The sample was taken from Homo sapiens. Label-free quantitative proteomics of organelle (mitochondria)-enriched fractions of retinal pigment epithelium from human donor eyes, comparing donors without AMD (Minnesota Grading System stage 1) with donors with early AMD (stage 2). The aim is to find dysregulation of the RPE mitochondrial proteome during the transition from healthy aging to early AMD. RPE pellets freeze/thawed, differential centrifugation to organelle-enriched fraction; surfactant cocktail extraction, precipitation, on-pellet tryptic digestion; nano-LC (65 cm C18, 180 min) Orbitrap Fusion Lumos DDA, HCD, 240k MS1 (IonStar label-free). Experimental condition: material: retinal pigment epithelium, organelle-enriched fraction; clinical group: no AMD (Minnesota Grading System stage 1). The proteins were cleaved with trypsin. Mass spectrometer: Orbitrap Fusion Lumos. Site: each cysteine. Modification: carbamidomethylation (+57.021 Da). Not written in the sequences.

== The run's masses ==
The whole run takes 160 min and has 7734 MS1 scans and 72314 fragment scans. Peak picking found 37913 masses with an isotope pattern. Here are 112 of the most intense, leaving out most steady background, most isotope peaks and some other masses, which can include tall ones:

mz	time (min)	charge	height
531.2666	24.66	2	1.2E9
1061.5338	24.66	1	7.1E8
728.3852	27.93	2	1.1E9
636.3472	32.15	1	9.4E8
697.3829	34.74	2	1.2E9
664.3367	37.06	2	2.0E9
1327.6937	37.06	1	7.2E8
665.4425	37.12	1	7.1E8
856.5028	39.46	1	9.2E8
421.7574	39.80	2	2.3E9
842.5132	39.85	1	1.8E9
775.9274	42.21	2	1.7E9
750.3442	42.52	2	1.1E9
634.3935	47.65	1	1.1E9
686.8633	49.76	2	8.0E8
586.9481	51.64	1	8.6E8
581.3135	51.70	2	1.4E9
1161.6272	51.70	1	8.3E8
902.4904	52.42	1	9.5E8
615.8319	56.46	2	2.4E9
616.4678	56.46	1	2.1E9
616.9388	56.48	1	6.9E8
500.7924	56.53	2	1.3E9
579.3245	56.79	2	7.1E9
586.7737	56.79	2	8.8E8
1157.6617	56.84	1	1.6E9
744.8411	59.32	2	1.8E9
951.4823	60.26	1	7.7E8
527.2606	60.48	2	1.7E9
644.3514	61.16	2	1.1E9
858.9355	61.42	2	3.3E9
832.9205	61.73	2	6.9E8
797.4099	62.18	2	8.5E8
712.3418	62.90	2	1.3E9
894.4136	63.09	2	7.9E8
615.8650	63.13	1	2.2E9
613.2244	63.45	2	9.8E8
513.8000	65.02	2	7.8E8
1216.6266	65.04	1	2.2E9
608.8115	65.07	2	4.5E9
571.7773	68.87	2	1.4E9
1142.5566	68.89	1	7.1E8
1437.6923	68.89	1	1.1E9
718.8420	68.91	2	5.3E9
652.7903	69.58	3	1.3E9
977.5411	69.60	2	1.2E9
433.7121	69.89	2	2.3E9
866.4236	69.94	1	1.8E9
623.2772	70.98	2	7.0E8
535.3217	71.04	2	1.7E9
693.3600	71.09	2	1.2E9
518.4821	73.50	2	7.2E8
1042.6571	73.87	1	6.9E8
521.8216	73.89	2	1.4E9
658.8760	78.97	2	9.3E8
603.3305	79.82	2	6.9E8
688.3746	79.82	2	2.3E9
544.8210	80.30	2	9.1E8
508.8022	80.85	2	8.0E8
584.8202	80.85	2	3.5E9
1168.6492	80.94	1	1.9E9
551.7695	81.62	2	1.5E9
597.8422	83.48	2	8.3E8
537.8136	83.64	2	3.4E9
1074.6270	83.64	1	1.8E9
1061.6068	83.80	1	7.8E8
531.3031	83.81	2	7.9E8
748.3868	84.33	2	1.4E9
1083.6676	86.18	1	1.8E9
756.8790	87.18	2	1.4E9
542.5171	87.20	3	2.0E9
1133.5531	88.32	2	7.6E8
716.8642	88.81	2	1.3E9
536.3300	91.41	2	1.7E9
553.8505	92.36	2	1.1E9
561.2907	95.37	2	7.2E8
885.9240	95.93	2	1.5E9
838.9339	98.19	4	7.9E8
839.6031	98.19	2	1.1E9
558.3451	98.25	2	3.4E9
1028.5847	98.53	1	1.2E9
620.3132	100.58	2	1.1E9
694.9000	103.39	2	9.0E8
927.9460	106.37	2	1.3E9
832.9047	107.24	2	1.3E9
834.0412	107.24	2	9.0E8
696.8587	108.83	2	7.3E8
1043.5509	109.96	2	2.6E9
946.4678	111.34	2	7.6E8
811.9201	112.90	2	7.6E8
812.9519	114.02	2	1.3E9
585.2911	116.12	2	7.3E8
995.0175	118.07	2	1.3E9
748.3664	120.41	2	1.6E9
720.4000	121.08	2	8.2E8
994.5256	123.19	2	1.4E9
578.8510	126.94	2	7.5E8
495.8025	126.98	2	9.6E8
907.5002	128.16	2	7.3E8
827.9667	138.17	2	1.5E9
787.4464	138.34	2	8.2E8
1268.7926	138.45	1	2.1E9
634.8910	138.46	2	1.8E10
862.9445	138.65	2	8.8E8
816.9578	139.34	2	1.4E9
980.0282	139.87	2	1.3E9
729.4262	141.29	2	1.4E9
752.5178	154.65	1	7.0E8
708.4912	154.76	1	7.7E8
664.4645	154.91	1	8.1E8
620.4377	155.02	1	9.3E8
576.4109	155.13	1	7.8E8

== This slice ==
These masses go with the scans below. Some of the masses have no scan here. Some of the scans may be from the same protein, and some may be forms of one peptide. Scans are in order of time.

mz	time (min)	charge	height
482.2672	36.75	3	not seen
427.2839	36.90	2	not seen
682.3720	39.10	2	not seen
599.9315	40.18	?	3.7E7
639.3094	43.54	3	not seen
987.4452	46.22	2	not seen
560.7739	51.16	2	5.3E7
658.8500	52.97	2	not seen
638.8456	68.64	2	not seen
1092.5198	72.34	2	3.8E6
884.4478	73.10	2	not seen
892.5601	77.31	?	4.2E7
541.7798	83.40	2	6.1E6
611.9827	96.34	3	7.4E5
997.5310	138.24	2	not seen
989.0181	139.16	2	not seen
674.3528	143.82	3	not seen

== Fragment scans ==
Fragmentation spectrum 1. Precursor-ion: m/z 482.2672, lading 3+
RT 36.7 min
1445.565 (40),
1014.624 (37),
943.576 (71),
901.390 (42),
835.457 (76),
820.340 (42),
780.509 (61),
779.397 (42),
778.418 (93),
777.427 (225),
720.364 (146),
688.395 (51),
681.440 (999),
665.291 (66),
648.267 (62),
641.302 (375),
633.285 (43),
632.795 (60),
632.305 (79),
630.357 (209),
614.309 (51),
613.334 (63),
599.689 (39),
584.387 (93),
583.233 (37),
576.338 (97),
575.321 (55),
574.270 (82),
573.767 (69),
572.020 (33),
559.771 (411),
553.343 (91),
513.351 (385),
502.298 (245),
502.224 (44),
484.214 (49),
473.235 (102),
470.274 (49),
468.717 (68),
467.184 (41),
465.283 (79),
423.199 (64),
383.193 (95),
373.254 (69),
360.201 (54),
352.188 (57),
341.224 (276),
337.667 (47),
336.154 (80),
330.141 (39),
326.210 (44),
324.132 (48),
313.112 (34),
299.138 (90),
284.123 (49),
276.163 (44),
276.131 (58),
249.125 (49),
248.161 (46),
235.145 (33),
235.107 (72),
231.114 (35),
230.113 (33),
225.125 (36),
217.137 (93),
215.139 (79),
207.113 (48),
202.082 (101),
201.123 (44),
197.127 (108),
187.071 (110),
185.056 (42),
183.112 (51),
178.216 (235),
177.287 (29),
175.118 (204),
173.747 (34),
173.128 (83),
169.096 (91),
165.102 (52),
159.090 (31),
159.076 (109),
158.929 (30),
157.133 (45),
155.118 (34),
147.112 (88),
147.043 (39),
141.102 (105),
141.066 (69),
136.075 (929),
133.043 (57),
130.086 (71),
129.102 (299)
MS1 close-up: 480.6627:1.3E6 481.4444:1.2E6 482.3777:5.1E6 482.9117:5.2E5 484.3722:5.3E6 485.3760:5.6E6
Marked peaks:
y_1 +K: 147.11
y_4 +PLR: 513.35
y_5 +A: 584.39
y_6 +P: 681.44
y_6^2: 341.22
y_7 +V: 780.51
y_8 +Y: 943.58
b_2 +SN: 202.08
b_3 +Q: 330.14
b_5 +TA: 502.22
b_6 +Y: 665.29
y_1-H2O: 129.10
y_1-NH3: 130.09
b_2-NH3: 185.06
b_3-NH3: 313.11
b_5-H2O: 484.21
b_6-NH3: 648.27
int. TAY: 336.15
imm(Y): 136.08
Hits:
1) SNQTAYVPAPLRK | secure
Likely interfering peptide: GEFQEVVR/2 at m/z 482.25, with y_1 175.12, b_2 187.07, y_3 373.25, y_4 502.30, y_5 630.36, y_6 777.43

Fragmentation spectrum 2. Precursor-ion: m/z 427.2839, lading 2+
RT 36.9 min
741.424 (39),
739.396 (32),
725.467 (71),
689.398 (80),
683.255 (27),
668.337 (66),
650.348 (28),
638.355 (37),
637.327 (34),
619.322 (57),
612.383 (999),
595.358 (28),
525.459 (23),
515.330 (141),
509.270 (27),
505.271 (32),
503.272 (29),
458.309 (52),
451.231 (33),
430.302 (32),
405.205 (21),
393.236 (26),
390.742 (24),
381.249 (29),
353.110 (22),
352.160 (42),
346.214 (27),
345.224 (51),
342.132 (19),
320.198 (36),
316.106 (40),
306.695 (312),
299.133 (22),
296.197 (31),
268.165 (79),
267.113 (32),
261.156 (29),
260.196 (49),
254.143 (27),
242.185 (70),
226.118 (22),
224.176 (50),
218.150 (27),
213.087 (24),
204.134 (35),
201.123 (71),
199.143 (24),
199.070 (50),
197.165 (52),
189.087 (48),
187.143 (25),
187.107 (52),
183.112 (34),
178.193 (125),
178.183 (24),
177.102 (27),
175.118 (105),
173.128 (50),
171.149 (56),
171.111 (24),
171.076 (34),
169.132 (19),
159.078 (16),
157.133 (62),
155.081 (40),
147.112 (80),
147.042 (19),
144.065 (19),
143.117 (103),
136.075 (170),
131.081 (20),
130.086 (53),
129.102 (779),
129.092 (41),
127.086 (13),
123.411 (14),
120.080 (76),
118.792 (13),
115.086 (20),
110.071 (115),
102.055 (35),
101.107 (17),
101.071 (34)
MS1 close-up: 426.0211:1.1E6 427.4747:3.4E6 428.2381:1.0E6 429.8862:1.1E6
Marked peaks:
y_1 +R: 175.12
y_3 +IG: 345.22
y_4 +I: 458.31
y_5 +G: 515.33
y_6 +P: 612.38
y_6^2: 306.70
y_7 +L: 725.47
b_2 +KL: 242.19
y_6-NH3: 595.36
b_2-H2O: 224.18
a_1: 101.11
int. LPG: 268.17
int. LPGI: 381.25
Hits:
1) KLPGIIGR | secure

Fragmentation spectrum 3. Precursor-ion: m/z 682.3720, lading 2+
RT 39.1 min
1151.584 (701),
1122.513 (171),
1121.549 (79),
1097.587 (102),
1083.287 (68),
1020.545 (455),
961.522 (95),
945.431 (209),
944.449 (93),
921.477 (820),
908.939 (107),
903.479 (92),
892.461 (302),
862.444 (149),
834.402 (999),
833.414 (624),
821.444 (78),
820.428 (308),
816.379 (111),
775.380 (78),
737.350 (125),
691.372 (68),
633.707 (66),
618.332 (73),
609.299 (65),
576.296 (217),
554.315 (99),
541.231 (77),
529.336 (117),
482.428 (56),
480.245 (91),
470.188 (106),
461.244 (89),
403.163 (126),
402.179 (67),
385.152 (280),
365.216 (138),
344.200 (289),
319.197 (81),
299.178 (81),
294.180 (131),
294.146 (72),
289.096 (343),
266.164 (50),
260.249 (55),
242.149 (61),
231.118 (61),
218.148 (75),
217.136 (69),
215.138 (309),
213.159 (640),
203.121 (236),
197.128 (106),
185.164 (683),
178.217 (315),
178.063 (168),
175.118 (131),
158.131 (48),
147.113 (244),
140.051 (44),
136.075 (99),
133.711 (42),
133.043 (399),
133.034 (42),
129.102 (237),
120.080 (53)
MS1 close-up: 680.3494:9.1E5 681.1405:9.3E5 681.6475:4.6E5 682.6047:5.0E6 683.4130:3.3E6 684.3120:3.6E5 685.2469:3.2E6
Marked peaks:
y_1 +K: 147.11
y_2 +A: 218.15
y_3 +T: 319.20
y_5 +PI: 529.34
y_8 +GD(-h2o)H: 820.43
y_9 +T: 921.48
y_9^2: 461.24
y_10 +V: 1020.55
y_11 +M: 1151.58
y_11^2: 576.30
b_2 +VI: 213.16
b_3 +M: 344.20
y_1-H2O: 129.10
a_2: 185.16
Hits:
1) VIMVTGD(-h2o)HPITAK | probable

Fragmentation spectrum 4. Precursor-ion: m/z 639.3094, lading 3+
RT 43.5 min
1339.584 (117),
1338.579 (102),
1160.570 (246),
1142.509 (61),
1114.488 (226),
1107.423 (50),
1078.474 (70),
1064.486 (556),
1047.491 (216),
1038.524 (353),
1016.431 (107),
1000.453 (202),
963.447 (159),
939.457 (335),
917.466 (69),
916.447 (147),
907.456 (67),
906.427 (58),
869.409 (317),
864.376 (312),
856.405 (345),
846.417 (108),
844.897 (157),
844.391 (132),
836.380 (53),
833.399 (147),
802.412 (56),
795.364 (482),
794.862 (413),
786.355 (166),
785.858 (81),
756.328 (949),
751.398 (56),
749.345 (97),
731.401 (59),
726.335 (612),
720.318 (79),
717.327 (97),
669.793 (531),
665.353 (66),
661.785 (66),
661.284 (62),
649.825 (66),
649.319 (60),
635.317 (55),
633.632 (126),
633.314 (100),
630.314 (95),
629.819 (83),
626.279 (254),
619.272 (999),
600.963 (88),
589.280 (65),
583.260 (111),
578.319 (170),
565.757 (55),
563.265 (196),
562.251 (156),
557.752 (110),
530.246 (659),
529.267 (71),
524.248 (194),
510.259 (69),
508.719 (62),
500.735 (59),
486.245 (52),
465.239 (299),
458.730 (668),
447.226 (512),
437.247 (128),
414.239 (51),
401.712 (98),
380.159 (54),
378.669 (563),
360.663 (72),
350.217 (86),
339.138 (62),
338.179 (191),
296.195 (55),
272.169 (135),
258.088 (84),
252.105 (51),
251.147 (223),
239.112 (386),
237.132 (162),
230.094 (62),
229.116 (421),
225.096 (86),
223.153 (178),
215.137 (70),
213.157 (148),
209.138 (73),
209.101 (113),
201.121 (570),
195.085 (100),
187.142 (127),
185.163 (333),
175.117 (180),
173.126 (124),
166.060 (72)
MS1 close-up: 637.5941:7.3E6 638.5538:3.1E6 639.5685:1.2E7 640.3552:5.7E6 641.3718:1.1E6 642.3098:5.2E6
Marked peaks:
y_1 +R: 175.12
y_4 +GTN: 447.23
y_5 +D: 562.25
y_6 +G: 619.27
y_7 +H: 756.33
y_7^2: 378.67
y_8 +L: 869.41
y_9 +M: 1000.45
y_9^2: 500.74
y_10 +N: 1114.49
y_10^2: 557.75
y_11^2 +H: 626.28
y_12 +S: 1338.58
y_12^2: 669.79
y_13^2 +L: 726.34
y_14^2 +H: 794.86
y_14^3: 530.25
y_15^2 +V: 844.39
y_15^3: 563.27
y_16^3 +L: 600.96
b_2 +DL: 229.12
b_4 +VH: 465.24
b_5 +L: 578.32
b_6 +S: 665.35
b_7 +H: 802.41
b_7^2: 401.71
b_8 +N: 916.45
b_8^2: 458.73
b_9 +M: 1047.49
b_9^2: 524.25
b_10 +L: 1160.57
b_11^2 +H: 649.32
y_12-NH3^2: 661.28
y_13-H2O^2: 717.33
y_14-H2O^2: 785.86
y_14-NH3^2: 786.36
a_2: 201.12
a_4: 437.25
p-NH3^3: 633.63
int. LV-CO: 185.16
int. HG: 195.09
int. VH-CO: 209.14
int. LV: 213.16
int. HL-CO: 223.15
int. SH: 225.10
int. VH: 237.13
int. HL: 251.15
int. HN: 252.11
int. HLS: 338.18
int. SHN: 339.14
int. LVH: 350.22
b_11^2 M+1: 649.83
y_12-NH3^2 M+1: 661.79
y_14^2 M+1: 795.36
y_15^2 M+1: 844.90
y_12 M+1: 1339.58
Hits:
1) DLVHLSHNMLHGDGTNR | secure

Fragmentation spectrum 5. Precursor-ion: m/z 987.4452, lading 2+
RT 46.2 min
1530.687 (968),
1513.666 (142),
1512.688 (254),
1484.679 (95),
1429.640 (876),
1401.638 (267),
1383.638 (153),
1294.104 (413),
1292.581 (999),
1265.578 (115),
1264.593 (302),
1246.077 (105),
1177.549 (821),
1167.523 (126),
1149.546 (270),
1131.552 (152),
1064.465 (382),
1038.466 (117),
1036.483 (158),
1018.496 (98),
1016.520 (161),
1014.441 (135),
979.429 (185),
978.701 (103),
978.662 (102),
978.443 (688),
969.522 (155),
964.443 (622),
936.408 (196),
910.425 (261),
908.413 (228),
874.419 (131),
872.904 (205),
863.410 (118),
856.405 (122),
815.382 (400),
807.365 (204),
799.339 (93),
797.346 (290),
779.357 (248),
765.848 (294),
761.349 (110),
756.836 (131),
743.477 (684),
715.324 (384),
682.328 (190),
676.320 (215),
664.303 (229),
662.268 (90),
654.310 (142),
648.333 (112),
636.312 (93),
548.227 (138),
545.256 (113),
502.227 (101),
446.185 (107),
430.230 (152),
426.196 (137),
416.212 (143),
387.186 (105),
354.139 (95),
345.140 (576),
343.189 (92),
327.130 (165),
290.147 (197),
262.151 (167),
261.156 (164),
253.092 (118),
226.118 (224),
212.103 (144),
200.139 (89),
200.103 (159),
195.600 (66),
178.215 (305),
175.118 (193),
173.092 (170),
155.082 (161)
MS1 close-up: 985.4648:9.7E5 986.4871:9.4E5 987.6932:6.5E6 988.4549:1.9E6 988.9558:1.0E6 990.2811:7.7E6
Marked peaks:
y_1 +R: 175.12
y_2 +S(fo): 290.15
y_4 +EE: 548.23
y_5 +K: 676.32
y_6 +M: 807.37
y_7 +E: 936.41
y_8 +Q: 1064.47
y_9 +L: 1177.55
y_10 +D: 1292.58
y_11 +H: 1429.64
y_11^2: 715.32
y_12 +T: 1530.69
y_12^2: 765.85
y_13^2 +V: 815.38
y_14^2 +D: 872.90
y_15^2 +A: 908.41
b_4: 345.14
b_6 +VT: 545.26
b_8 +HD: 797.35
b_9 +L: 910.43
b_11 +QE: 1167.52
y_12-H2O: 1512.69
y_12-NH3: 1513.67
y_12-H2O^2: 756.84
b_3-H2O: 212.10
b_4-H2O: 327.13
b_5-H2O: 426.20
b_7-H2O: 664.30
p-H2O^2: 978.44
int. TA-H2O: 155.08
int. TA: 173.09
int. HD: 253.09
int. THD: 354.14
int. KEE: 387.19
Hits:
1) GTADVTHDLQEMKEES(fo)R | favoured

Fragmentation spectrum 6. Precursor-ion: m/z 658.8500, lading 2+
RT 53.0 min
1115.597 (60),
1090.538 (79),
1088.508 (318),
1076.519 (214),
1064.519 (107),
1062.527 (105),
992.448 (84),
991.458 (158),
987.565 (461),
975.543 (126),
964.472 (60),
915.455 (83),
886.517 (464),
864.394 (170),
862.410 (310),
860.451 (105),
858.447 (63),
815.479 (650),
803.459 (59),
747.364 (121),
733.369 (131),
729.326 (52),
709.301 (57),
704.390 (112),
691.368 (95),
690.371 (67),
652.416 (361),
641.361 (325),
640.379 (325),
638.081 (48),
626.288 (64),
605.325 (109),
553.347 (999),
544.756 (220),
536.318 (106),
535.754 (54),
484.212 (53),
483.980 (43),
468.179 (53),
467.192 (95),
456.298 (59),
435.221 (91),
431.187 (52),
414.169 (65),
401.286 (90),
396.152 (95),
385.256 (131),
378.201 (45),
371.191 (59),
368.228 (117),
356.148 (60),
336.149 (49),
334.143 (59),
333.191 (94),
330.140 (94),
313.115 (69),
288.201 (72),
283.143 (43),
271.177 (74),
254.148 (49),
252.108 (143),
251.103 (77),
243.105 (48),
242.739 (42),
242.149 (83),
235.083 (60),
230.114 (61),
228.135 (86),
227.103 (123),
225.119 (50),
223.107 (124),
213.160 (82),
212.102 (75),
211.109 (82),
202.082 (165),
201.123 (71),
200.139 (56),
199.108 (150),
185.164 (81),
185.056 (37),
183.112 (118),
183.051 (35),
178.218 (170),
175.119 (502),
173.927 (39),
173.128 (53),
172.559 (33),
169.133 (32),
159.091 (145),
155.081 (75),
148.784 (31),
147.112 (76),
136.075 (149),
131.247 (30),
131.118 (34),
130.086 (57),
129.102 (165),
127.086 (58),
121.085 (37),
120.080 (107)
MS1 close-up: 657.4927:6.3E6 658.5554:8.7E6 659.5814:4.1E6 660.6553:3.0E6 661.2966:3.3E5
Against scan 1, the neutral mass is about 128.09 Da lighter. Recurring here: scan 1's b_2 and b_3. Moved by the same mass: that scan's y_4 to 385.26 (y_3 here), y_5 to 456.30 (y_4 here), y_6 to 553.35 (y_5 here), y_7 to 652.42 (y_6 here), y_8 to 815.48 (y_7 here).
Marked peaks:
y_1 +R: 175.12
y_2 +L: 288.20
y_3 +P: 385.26
y_4 +A: 456.30
y_5 +P: 553.35
y_6 +V: 652.42
y_7 +Y: 815.48
y_8 +A: 886.52
y_9 +T: 987.57
b_2 +SN: 202.08
b_3 +Q: 330.14
b_4 +T: 431.19
y_2-NH3: 271.18
y_3-NH3: 368.23
y_5-NH3: 536.32
b_2-NH3: 185.06
b_3-NH3: 313.12
b_4-NH3: 414.17
b_5-H2O: 484.21
int. TAYV: 435.22
imm(Y): 136.08
Hits:
1) SNQTAYVPAPLR | secure

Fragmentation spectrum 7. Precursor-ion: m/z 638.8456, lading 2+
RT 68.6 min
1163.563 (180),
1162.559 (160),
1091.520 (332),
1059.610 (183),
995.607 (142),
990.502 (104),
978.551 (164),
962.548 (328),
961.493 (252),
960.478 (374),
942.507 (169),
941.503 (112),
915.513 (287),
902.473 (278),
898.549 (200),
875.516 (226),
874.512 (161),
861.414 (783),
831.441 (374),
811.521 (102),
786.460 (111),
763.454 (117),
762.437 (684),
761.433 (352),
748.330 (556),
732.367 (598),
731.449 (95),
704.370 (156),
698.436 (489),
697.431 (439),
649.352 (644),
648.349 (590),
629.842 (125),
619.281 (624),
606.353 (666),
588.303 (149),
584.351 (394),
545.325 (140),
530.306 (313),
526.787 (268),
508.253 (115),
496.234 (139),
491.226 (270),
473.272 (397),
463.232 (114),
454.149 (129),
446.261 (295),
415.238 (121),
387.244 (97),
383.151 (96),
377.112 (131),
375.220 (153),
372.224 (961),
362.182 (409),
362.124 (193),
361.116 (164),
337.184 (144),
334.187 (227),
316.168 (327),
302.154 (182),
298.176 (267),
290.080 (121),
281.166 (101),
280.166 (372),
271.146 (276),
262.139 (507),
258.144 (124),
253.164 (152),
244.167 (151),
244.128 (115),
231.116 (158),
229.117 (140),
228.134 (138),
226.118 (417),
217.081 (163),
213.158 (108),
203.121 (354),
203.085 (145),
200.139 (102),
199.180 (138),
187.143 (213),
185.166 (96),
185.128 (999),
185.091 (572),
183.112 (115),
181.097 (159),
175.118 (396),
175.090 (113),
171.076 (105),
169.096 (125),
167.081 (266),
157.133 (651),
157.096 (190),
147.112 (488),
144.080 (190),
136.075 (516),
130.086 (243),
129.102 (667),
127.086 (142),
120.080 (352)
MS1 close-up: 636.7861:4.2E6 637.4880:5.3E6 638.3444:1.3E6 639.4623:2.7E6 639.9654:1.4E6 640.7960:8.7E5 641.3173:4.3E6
Marked peaks:
y_1 +K: 147.11
y_2 +D: 262.14
y_3 +L: 375.22
y_4 +A: 446.26
y_5 +V: 545.33
y_7 +QL: 786.46
y_8 +E: 915.51
y_9^2 +H: 526.79
b_3 +(pyro)-ELH: 362.18
b_4 +E: 491.23
b_5 +Q: 619.28
b_6 +L: 732.37
b_7 +V: 831.44
b_8 +A: 902.47
y_1-H2O: 129.10
y_1-NH3: 130.09
y_2-H2O: 244.13
a_3: 334.19
a_4: 463.23
a_6: 704.37
p-H2O^2: 629.84
Hits:
1) (pyro)-ELHEQLVALDK | favoured

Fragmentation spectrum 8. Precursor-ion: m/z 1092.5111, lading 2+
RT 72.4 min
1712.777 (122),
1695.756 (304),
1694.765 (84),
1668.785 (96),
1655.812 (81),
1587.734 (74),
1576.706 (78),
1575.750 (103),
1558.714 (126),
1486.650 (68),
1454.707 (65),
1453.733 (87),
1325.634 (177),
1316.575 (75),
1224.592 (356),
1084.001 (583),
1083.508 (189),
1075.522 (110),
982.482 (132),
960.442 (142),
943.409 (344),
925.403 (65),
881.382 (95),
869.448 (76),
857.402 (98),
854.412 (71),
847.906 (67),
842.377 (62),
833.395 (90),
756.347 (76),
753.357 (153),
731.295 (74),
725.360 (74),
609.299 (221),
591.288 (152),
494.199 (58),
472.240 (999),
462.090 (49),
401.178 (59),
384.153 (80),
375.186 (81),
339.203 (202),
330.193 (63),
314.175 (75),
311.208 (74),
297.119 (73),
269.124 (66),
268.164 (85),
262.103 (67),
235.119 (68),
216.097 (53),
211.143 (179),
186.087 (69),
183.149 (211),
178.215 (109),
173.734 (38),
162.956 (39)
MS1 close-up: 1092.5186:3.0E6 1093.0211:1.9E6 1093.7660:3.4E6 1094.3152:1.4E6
Marked peaks:
y_3 +GAD: 262.10
y_4 +L: 375.19
y_5 +P: 472.24
y_6 +H: 609.30
y_8 +LF: 869.45
y_11 +PEE: 1224.59
y_12 +T: 1325.63
y_13 +K: 1453.73
b_2 +QG: 186.09
b_5 +GAS: 401.18
b_8 +QSD: 731.30
b_10 +KT: 960.44
b_16: 1712.78
y_6-H2O: 591.29
b_4-NH3: 297.12
b_5-NH3: 384.15
b_10-NH3: 943.41
b_15-NH3: 1558.71
b_16-H2O: 1694.77
b_16-NH3: 1695.76
p-H2O^2: 1083.51
p-NH3^2: 1084.00
int. PL-CO: 183.15
int. PL: 211.14
int. SQ: 216.10
int. HP: 235.12
int. PLG: 268.16
int. PLGA: 339.20
int. PEELFH: 753.36
Hits:
1) QGGASQSDKTPEELFHPLGAD | secure

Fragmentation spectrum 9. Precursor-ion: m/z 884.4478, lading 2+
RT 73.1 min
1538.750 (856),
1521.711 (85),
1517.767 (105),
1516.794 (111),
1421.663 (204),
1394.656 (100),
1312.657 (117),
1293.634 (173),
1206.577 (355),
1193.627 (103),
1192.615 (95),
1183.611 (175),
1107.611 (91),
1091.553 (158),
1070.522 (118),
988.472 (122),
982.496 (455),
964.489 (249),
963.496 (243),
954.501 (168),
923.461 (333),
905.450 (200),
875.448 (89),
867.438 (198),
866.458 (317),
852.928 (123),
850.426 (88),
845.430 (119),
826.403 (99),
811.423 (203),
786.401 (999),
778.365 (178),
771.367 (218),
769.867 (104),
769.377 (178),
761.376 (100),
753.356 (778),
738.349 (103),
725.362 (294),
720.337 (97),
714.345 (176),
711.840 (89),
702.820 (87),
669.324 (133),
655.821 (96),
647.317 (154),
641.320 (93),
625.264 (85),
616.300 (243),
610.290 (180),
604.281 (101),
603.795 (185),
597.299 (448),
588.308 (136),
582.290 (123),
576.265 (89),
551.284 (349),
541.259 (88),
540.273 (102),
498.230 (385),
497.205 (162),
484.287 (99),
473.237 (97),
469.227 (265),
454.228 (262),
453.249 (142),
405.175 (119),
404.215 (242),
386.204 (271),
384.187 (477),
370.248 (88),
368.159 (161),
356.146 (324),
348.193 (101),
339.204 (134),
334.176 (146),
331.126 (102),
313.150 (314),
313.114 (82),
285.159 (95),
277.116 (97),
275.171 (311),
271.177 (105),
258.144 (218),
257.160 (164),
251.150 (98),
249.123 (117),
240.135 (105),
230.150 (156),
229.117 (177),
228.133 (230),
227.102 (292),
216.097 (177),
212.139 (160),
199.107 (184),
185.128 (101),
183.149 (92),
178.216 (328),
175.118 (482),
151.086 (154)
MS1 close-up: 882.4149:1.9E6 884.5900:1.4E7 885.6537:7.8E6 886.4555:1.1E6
Marked peaks:
y_6: 576.27
y_8 +PL: 786.40
y_9 +H: 923.46
y_10 +F: 1070.52
y_11 +L: 1183.61
y_12 +E: 1312.66
y_14 +PE: 1538.75
y_14^2: 769.87
b_2 +KT: 230.15
b_7: 845.43
b_8 +H: 982.50
b_9^2 +P: 540.27
b_10 +L: 1192.62
y_2-H2O: 228.13
y_2-NH3: 229.12
y_8-NH3: 769.38
y_9-H2O: 905.45
y_14-NH3: 1521.71
y_14-NH3^2: 761.38
b_2-H2O: 212.14
b_8-H2O: 964.49
b_10-NH3^2: 588.31
b_14-NH3^2: 753.36
a_8: 954.50
p-H2O^2: 875.45
int. DSQ-H2O: 313.11
int. DSQ: 331.13
int. PLGA: 339.20
int. PEE: 356.15
int. PLGAD: 454.23
int. PEEL: 469.23
int. PLGADS: 541.26
int. PEELF: 616.30
b_10 M+1: 1193.63
Hits:
1) KTPEELFHPLGADSQV | secure

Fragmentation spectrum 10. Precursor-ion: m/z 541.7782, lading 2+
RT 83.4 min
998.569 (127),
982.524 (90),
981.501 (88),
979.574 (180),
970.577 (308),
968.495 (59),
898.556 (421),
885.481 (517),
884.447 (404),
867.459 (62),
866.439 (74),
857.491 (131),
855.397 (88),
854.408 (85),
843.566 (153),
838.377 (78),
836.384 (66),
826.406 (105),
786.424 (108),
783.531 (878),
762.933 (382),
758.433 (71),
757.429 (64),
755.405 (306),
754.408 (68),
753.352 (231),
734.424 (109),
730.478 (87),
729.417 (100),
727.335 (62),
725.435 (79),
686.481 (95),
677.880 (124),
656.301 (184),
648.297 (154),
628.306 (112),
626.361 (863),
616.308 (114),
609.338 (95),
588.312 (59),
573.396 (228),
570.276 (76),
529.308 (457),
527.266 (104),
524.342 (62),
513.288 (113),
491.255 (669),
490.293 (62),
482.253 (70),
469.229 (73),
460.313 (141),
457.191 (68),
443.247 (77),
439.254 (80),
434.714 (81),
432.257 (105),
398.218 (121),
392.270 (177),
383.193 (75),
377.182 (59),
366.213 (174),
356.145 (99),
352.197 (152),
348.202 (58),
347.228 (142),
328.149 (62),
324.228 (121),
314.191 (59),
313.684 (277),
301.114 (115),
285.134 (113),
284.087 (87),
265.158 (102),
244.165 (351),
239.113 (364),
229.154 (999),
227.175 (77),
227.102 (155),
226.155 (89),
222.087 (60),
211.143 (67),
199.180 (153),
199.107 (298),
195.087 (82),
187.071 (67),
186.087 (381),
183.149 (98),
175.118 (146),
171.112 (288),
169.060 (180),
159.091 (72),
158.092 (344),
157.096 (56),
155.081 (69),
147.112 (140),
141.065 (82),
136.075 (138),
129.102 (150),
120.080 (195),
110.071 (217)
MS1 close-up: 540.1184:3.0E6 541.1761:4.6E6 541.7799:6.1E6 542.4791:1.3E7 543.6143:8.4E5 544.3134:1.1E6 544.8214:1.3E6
Marked peaks:
y_2 +PL: 229.15
y_3 +H: 366.21
y_5 +LF: 626.36
y_5^2: 313.68
y_6 +E: 755.41
y_7 +E: 884.45
y_8 +P: 981.50
y_8^2: 491.26
b_2 +TP: 199.11
b_3 +E: 328.15
b_4 +E: 457.19
b_5 +L: 570.28
b_7 +FH: 854.41
y_2-H2O: 211.14
y_3-H2O: 348.20
y_7-H2O: 866.44
y_8-H2O^2: 482.25
b_7-H2O: 836.38
a_2: 171.11
a_7: 826.41
int. PEE: 356.15
int. LFH: 398.22
int. PEEL: 469.23
int. PEELFH: 753.35
imm(H): 110.07
imm(F): 120.08
Hits:
1) TPEELFHPL | secure

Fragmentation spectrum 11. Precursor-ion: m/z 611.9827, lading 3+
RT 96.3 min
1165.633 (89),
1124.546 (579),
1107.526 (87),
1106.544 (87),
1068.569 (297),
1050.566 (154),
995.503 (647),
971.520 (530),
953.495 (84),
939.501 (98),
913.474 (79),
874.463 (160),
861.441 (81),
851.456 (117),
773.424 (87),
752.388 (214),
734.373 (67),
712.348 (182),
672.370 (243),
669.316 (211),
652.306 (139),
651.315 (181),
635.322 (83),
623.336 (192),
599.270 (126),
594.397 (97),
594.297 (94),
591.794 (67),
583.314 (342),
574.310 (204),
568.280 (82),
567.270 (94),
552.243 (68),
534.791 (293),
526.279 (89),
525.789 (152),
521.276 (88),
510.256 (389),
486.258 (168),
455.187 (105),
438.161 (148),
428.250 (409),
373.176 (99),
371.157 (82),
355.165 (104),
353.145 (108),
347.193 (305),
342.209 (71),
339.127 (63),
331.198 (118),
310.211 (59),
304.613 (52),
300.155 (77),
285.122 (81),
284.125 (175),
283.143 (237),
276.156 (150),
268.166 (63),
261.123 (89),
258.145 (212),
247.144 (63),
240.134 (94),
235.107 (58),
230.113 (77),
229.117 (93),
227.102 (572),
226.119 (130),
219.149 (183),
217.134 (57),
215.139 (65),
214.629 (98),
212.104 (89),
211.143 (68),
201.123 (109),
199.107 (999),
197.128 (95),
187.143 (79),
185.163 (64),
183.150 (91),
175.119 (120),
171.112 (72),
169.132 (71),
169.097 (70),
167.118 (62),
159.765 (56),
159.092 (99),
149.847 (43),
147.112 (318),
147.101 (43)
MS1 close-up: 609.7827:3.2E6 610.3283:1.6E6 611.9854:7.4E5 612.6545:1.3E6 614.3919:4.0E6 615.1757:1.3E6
Marked peaks:
y_1 +K: 147.11
y_5: 672.37
y_6 +T: 773.42
y_7 +T: 874.46
y_8 +P: 971.52
y_8^2: 486.26
y_9 +P: 1068.57
y_9^2: 534.79
y_10 +P: 1165.63
y_10^2: 583.31
b_5: 455.19
b_6 +L: 568.28
b_7 +T: 669.32
y_8-H2O: 953.50
y_9-H2O: 1050.57
y_9-H2O^2: 525.79
y_9-NH3^2: 526.28
y_10-H2O^2: 574.31
y_16-NH3^2: 851.46
b_5-NH3: 438.16
b_7-H2O: 651.32
int. PTT: 300.16
imm(W): 159.09
Hits:
1) DGPNALTPPPTTPEWIK | secure

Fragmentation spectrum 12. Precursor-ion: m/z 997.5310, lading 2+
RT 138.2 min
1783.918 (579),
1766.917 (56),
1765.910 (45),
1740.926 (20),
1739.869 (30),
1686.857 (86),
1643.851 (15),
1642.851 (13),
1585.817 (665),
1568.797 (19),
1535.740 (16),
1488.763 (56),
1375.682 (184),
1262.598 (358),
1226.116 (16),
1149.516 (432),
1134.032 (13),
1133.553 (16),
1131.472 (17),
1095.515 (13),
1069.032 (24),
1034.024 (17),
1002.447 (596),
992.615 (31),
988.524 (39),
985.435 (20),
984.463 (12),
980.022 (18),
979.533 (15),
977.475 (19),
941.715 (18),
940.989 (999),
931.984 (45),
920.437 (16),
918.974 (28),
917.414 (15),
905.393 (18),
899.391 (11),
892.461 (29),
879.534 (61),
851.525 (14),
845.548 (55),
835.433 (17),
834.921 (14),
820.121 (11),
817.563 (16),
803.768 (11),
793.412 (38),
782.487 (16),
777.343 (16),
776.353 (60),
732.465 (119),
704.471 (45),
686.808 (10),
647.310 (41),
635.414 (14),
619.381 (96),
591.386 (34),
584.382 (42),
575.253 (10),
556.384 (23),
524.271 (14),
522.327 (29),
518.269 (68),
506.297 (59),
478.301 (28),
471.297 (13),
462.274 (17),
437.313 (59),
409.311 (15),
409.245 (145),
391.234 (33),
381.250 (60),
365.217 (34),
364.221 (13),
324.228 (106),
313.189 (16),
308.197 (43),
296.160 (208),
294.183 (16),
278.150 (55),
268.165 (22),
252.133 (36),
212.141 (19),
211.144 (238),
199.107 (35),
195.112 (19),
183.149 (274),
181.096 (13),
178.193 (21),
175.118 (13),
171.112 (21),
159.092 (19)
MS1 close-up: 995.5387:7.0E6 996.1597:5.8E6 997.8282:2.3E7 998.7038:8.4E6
Marked peaks:
y_1 +R: 175.12
y_5: 518.27
y_6 +E: 647.31
y_7 +E: 776.35
y_8 +E: 905.39
y_9 +P: 1002.45
y_10 +F: 1149.52
y_11 +L: 1262.60
y_12 +L: 1375.68
y_13 +L: 1488.76
y_14 +P: 1585.82
y_14^2: 793.41
y_15 +T: 1686.86
y_16 +P: 1783.92
y_16^2: 892.46
y_17^2 +P: 940.99
b_2 +LP: 211.14
b_3 +P: 308.20
b_4 +T: 409.25
b_5 +P: 506.30
b_6 +L: 619.38
b_7 +L: 732.47
b_8 +L: 845.55
b_9 +F: 992.62
y_14-NH3: 1568.80
y_16-H2O: 1765.91
y_17-H2O^2: 931.98
b_4-H2O: 391.23
a_2: 183.15
a_4: 381.25
a_5: 478.30
a_6: 591.39
a_7: 704.47
p-H2O^2: 988.52
int. PT-CO: 171.11
int. PT-H2O: 181.10
int. PP: 195.11
int. PT: 199.11
int. PPT-H2O: 278.15
int. PPT: 296.16
int. PLL: 324.23
int. PLLL: 437.31
int. LLFP: 471.30
int. PTPLL: 522.33
int. PLLLF: 584.38
int. PTPLLL: 635.41
y_16-H2O M+1: 1766.92
Hits:
1) LPPTPLLLFPEEEATNGR | secure

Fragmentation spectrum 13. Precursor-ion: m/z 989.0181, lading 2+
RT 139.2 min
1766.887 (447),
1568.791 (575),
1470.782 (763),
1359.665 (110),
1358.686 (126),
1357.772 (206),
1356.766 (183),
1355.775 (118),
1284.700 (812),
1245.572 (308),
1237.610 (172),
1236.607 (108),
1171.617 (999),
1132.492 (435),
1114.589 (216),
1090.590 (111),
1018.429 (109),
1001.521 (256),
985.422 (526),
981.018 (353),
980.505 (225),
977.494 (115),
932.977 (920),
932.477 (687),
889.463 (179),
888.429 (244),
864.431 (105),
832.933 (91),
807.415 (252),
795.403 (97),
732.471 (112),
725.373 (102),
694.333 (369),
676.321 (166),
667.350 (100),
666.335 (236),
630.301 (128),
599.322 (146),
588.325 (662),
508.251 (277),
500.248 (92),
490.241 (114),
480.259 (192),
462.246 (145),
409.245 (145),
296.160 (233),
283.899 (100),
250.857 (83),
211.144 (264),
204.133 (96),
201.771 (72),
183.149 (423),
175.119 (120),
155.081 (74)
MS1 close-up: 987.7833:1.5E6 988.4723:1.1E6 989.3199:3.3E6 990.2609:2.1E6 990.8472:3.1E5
Marked peaks:
y_1 +R: 175.12
y_9: 985.42
y_10 +F: 1132.49
y_11 +L: 1245.57
y_14 +PLL: 1568.79
y_16 +PT: 1766.89
y_17^2 +P: 932.48
b_2 +LP: 211.14
b_4 +PT: 409.25
b_7 +PLL: 732.47
a_2: 183.15
p-NH3^2: 980.51
int. PPT: 296.16
y_17^2 M+1: 932.98
Hits:
1) LPPTPLLLFPEEEATN(-nh3)GR | outside chance

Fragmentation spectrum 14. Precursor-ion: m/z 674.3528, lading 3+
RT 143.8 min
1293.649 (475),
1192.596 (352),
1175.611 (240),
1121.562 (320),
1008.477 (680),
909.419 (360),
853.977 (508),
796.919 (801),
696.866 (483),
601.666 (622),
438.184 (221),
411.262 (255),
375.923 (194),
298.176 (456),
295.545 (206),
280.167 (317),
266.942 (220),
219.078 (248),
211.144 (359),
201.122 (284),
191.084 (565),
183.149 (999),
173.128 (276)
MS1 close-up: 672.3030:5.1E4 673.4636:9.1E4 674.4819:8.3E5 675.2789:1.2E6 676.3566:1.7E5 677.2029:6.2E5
Marked peaks:
y_3 +MCK: 438.18
y_7: 909.42
y_8 +V: 1008.48
y_9 +L: 1121.56
y_10 +A: 1192.60
y_11 +T: 1293.65
y_12^2 +V: 696.87
y_14^2 +SI: 796.92
b_2 +MS: 219.08
a_2: 191.08
int. LS-CO: 173.13
int. PL-CO: 183.15
int. LS: 201.12
int. PL: 211.14
int. SPL: 298.18
Hits:
1) MSPLSIVTALVDKIDMCK | secure

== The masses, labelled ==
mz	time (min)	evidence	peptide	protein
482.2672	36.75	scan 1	SNQTAYVPAPLRK	LIMCH1
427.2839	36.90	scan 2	KLPGIIGR	HNMT
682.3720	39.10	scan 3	VIMVTGD(-h2o)HPITAK	ATP1A1 (or a close relative)
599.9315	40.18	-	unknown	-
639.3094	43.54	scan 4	DLVHLSHNMLHGDGTNR	CPT2
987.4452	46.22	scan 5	GTADVTHDLQEMKEES(fo)R (uncertain)	SLC2A1, if the peptide is right
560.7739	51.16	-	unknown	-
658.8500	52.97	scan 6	SNQTAYVPAPLR	LIMCH1
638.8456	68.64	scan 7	(pyro)-ELHEQLVALDK (uncertain)	CPT2, if the peptide is right
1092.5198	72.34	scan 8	QGGASQSDKTPEELFHPLGAD	SLC2A1
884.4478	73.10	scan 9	KTPEELFHPLGADSQV	SLC2A1
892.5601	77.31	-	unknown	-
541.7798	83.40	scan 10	TPEELFHPL	SLC2A1
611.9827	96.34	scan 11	DGPNALTPPPTTPEWIK	ATP1A1
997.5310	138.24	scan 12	LPPTPLLLFPEEEATNGR	AUP1
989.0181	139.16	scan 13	LPPTPLLLFPEEEATN(-nh3)GR (only a guess)	AUP1, if the peptide is right
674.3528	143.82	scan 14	MSPLSIVTALVDKIDMCK	ACOT9

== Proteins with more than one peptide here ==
- Scans 1 and 6: 2 peptides of LIM and calponin homology domains-containing protein 1 (LIMCH1, Q9UPQ0). These scans cover residues 274-286 of its 1083 residues.
- Scans 3 and 11: 2 peptides of Sodium/potassium-transporting ATPase subunit alpha-1 (ATP1A1, P05023). These scans cover residues 75-91 and 613-625 of its 1023 residues. 1 of the peptides could also come from a close relative.
- Scans 8, 9 and 10: 3 peptides of Solute carrier family 2, facilitated glucose transporter member 1 (SLC2A1, P11166). These scans cover residues 469-492 of its 492 residues. Scan 5 may belong here too.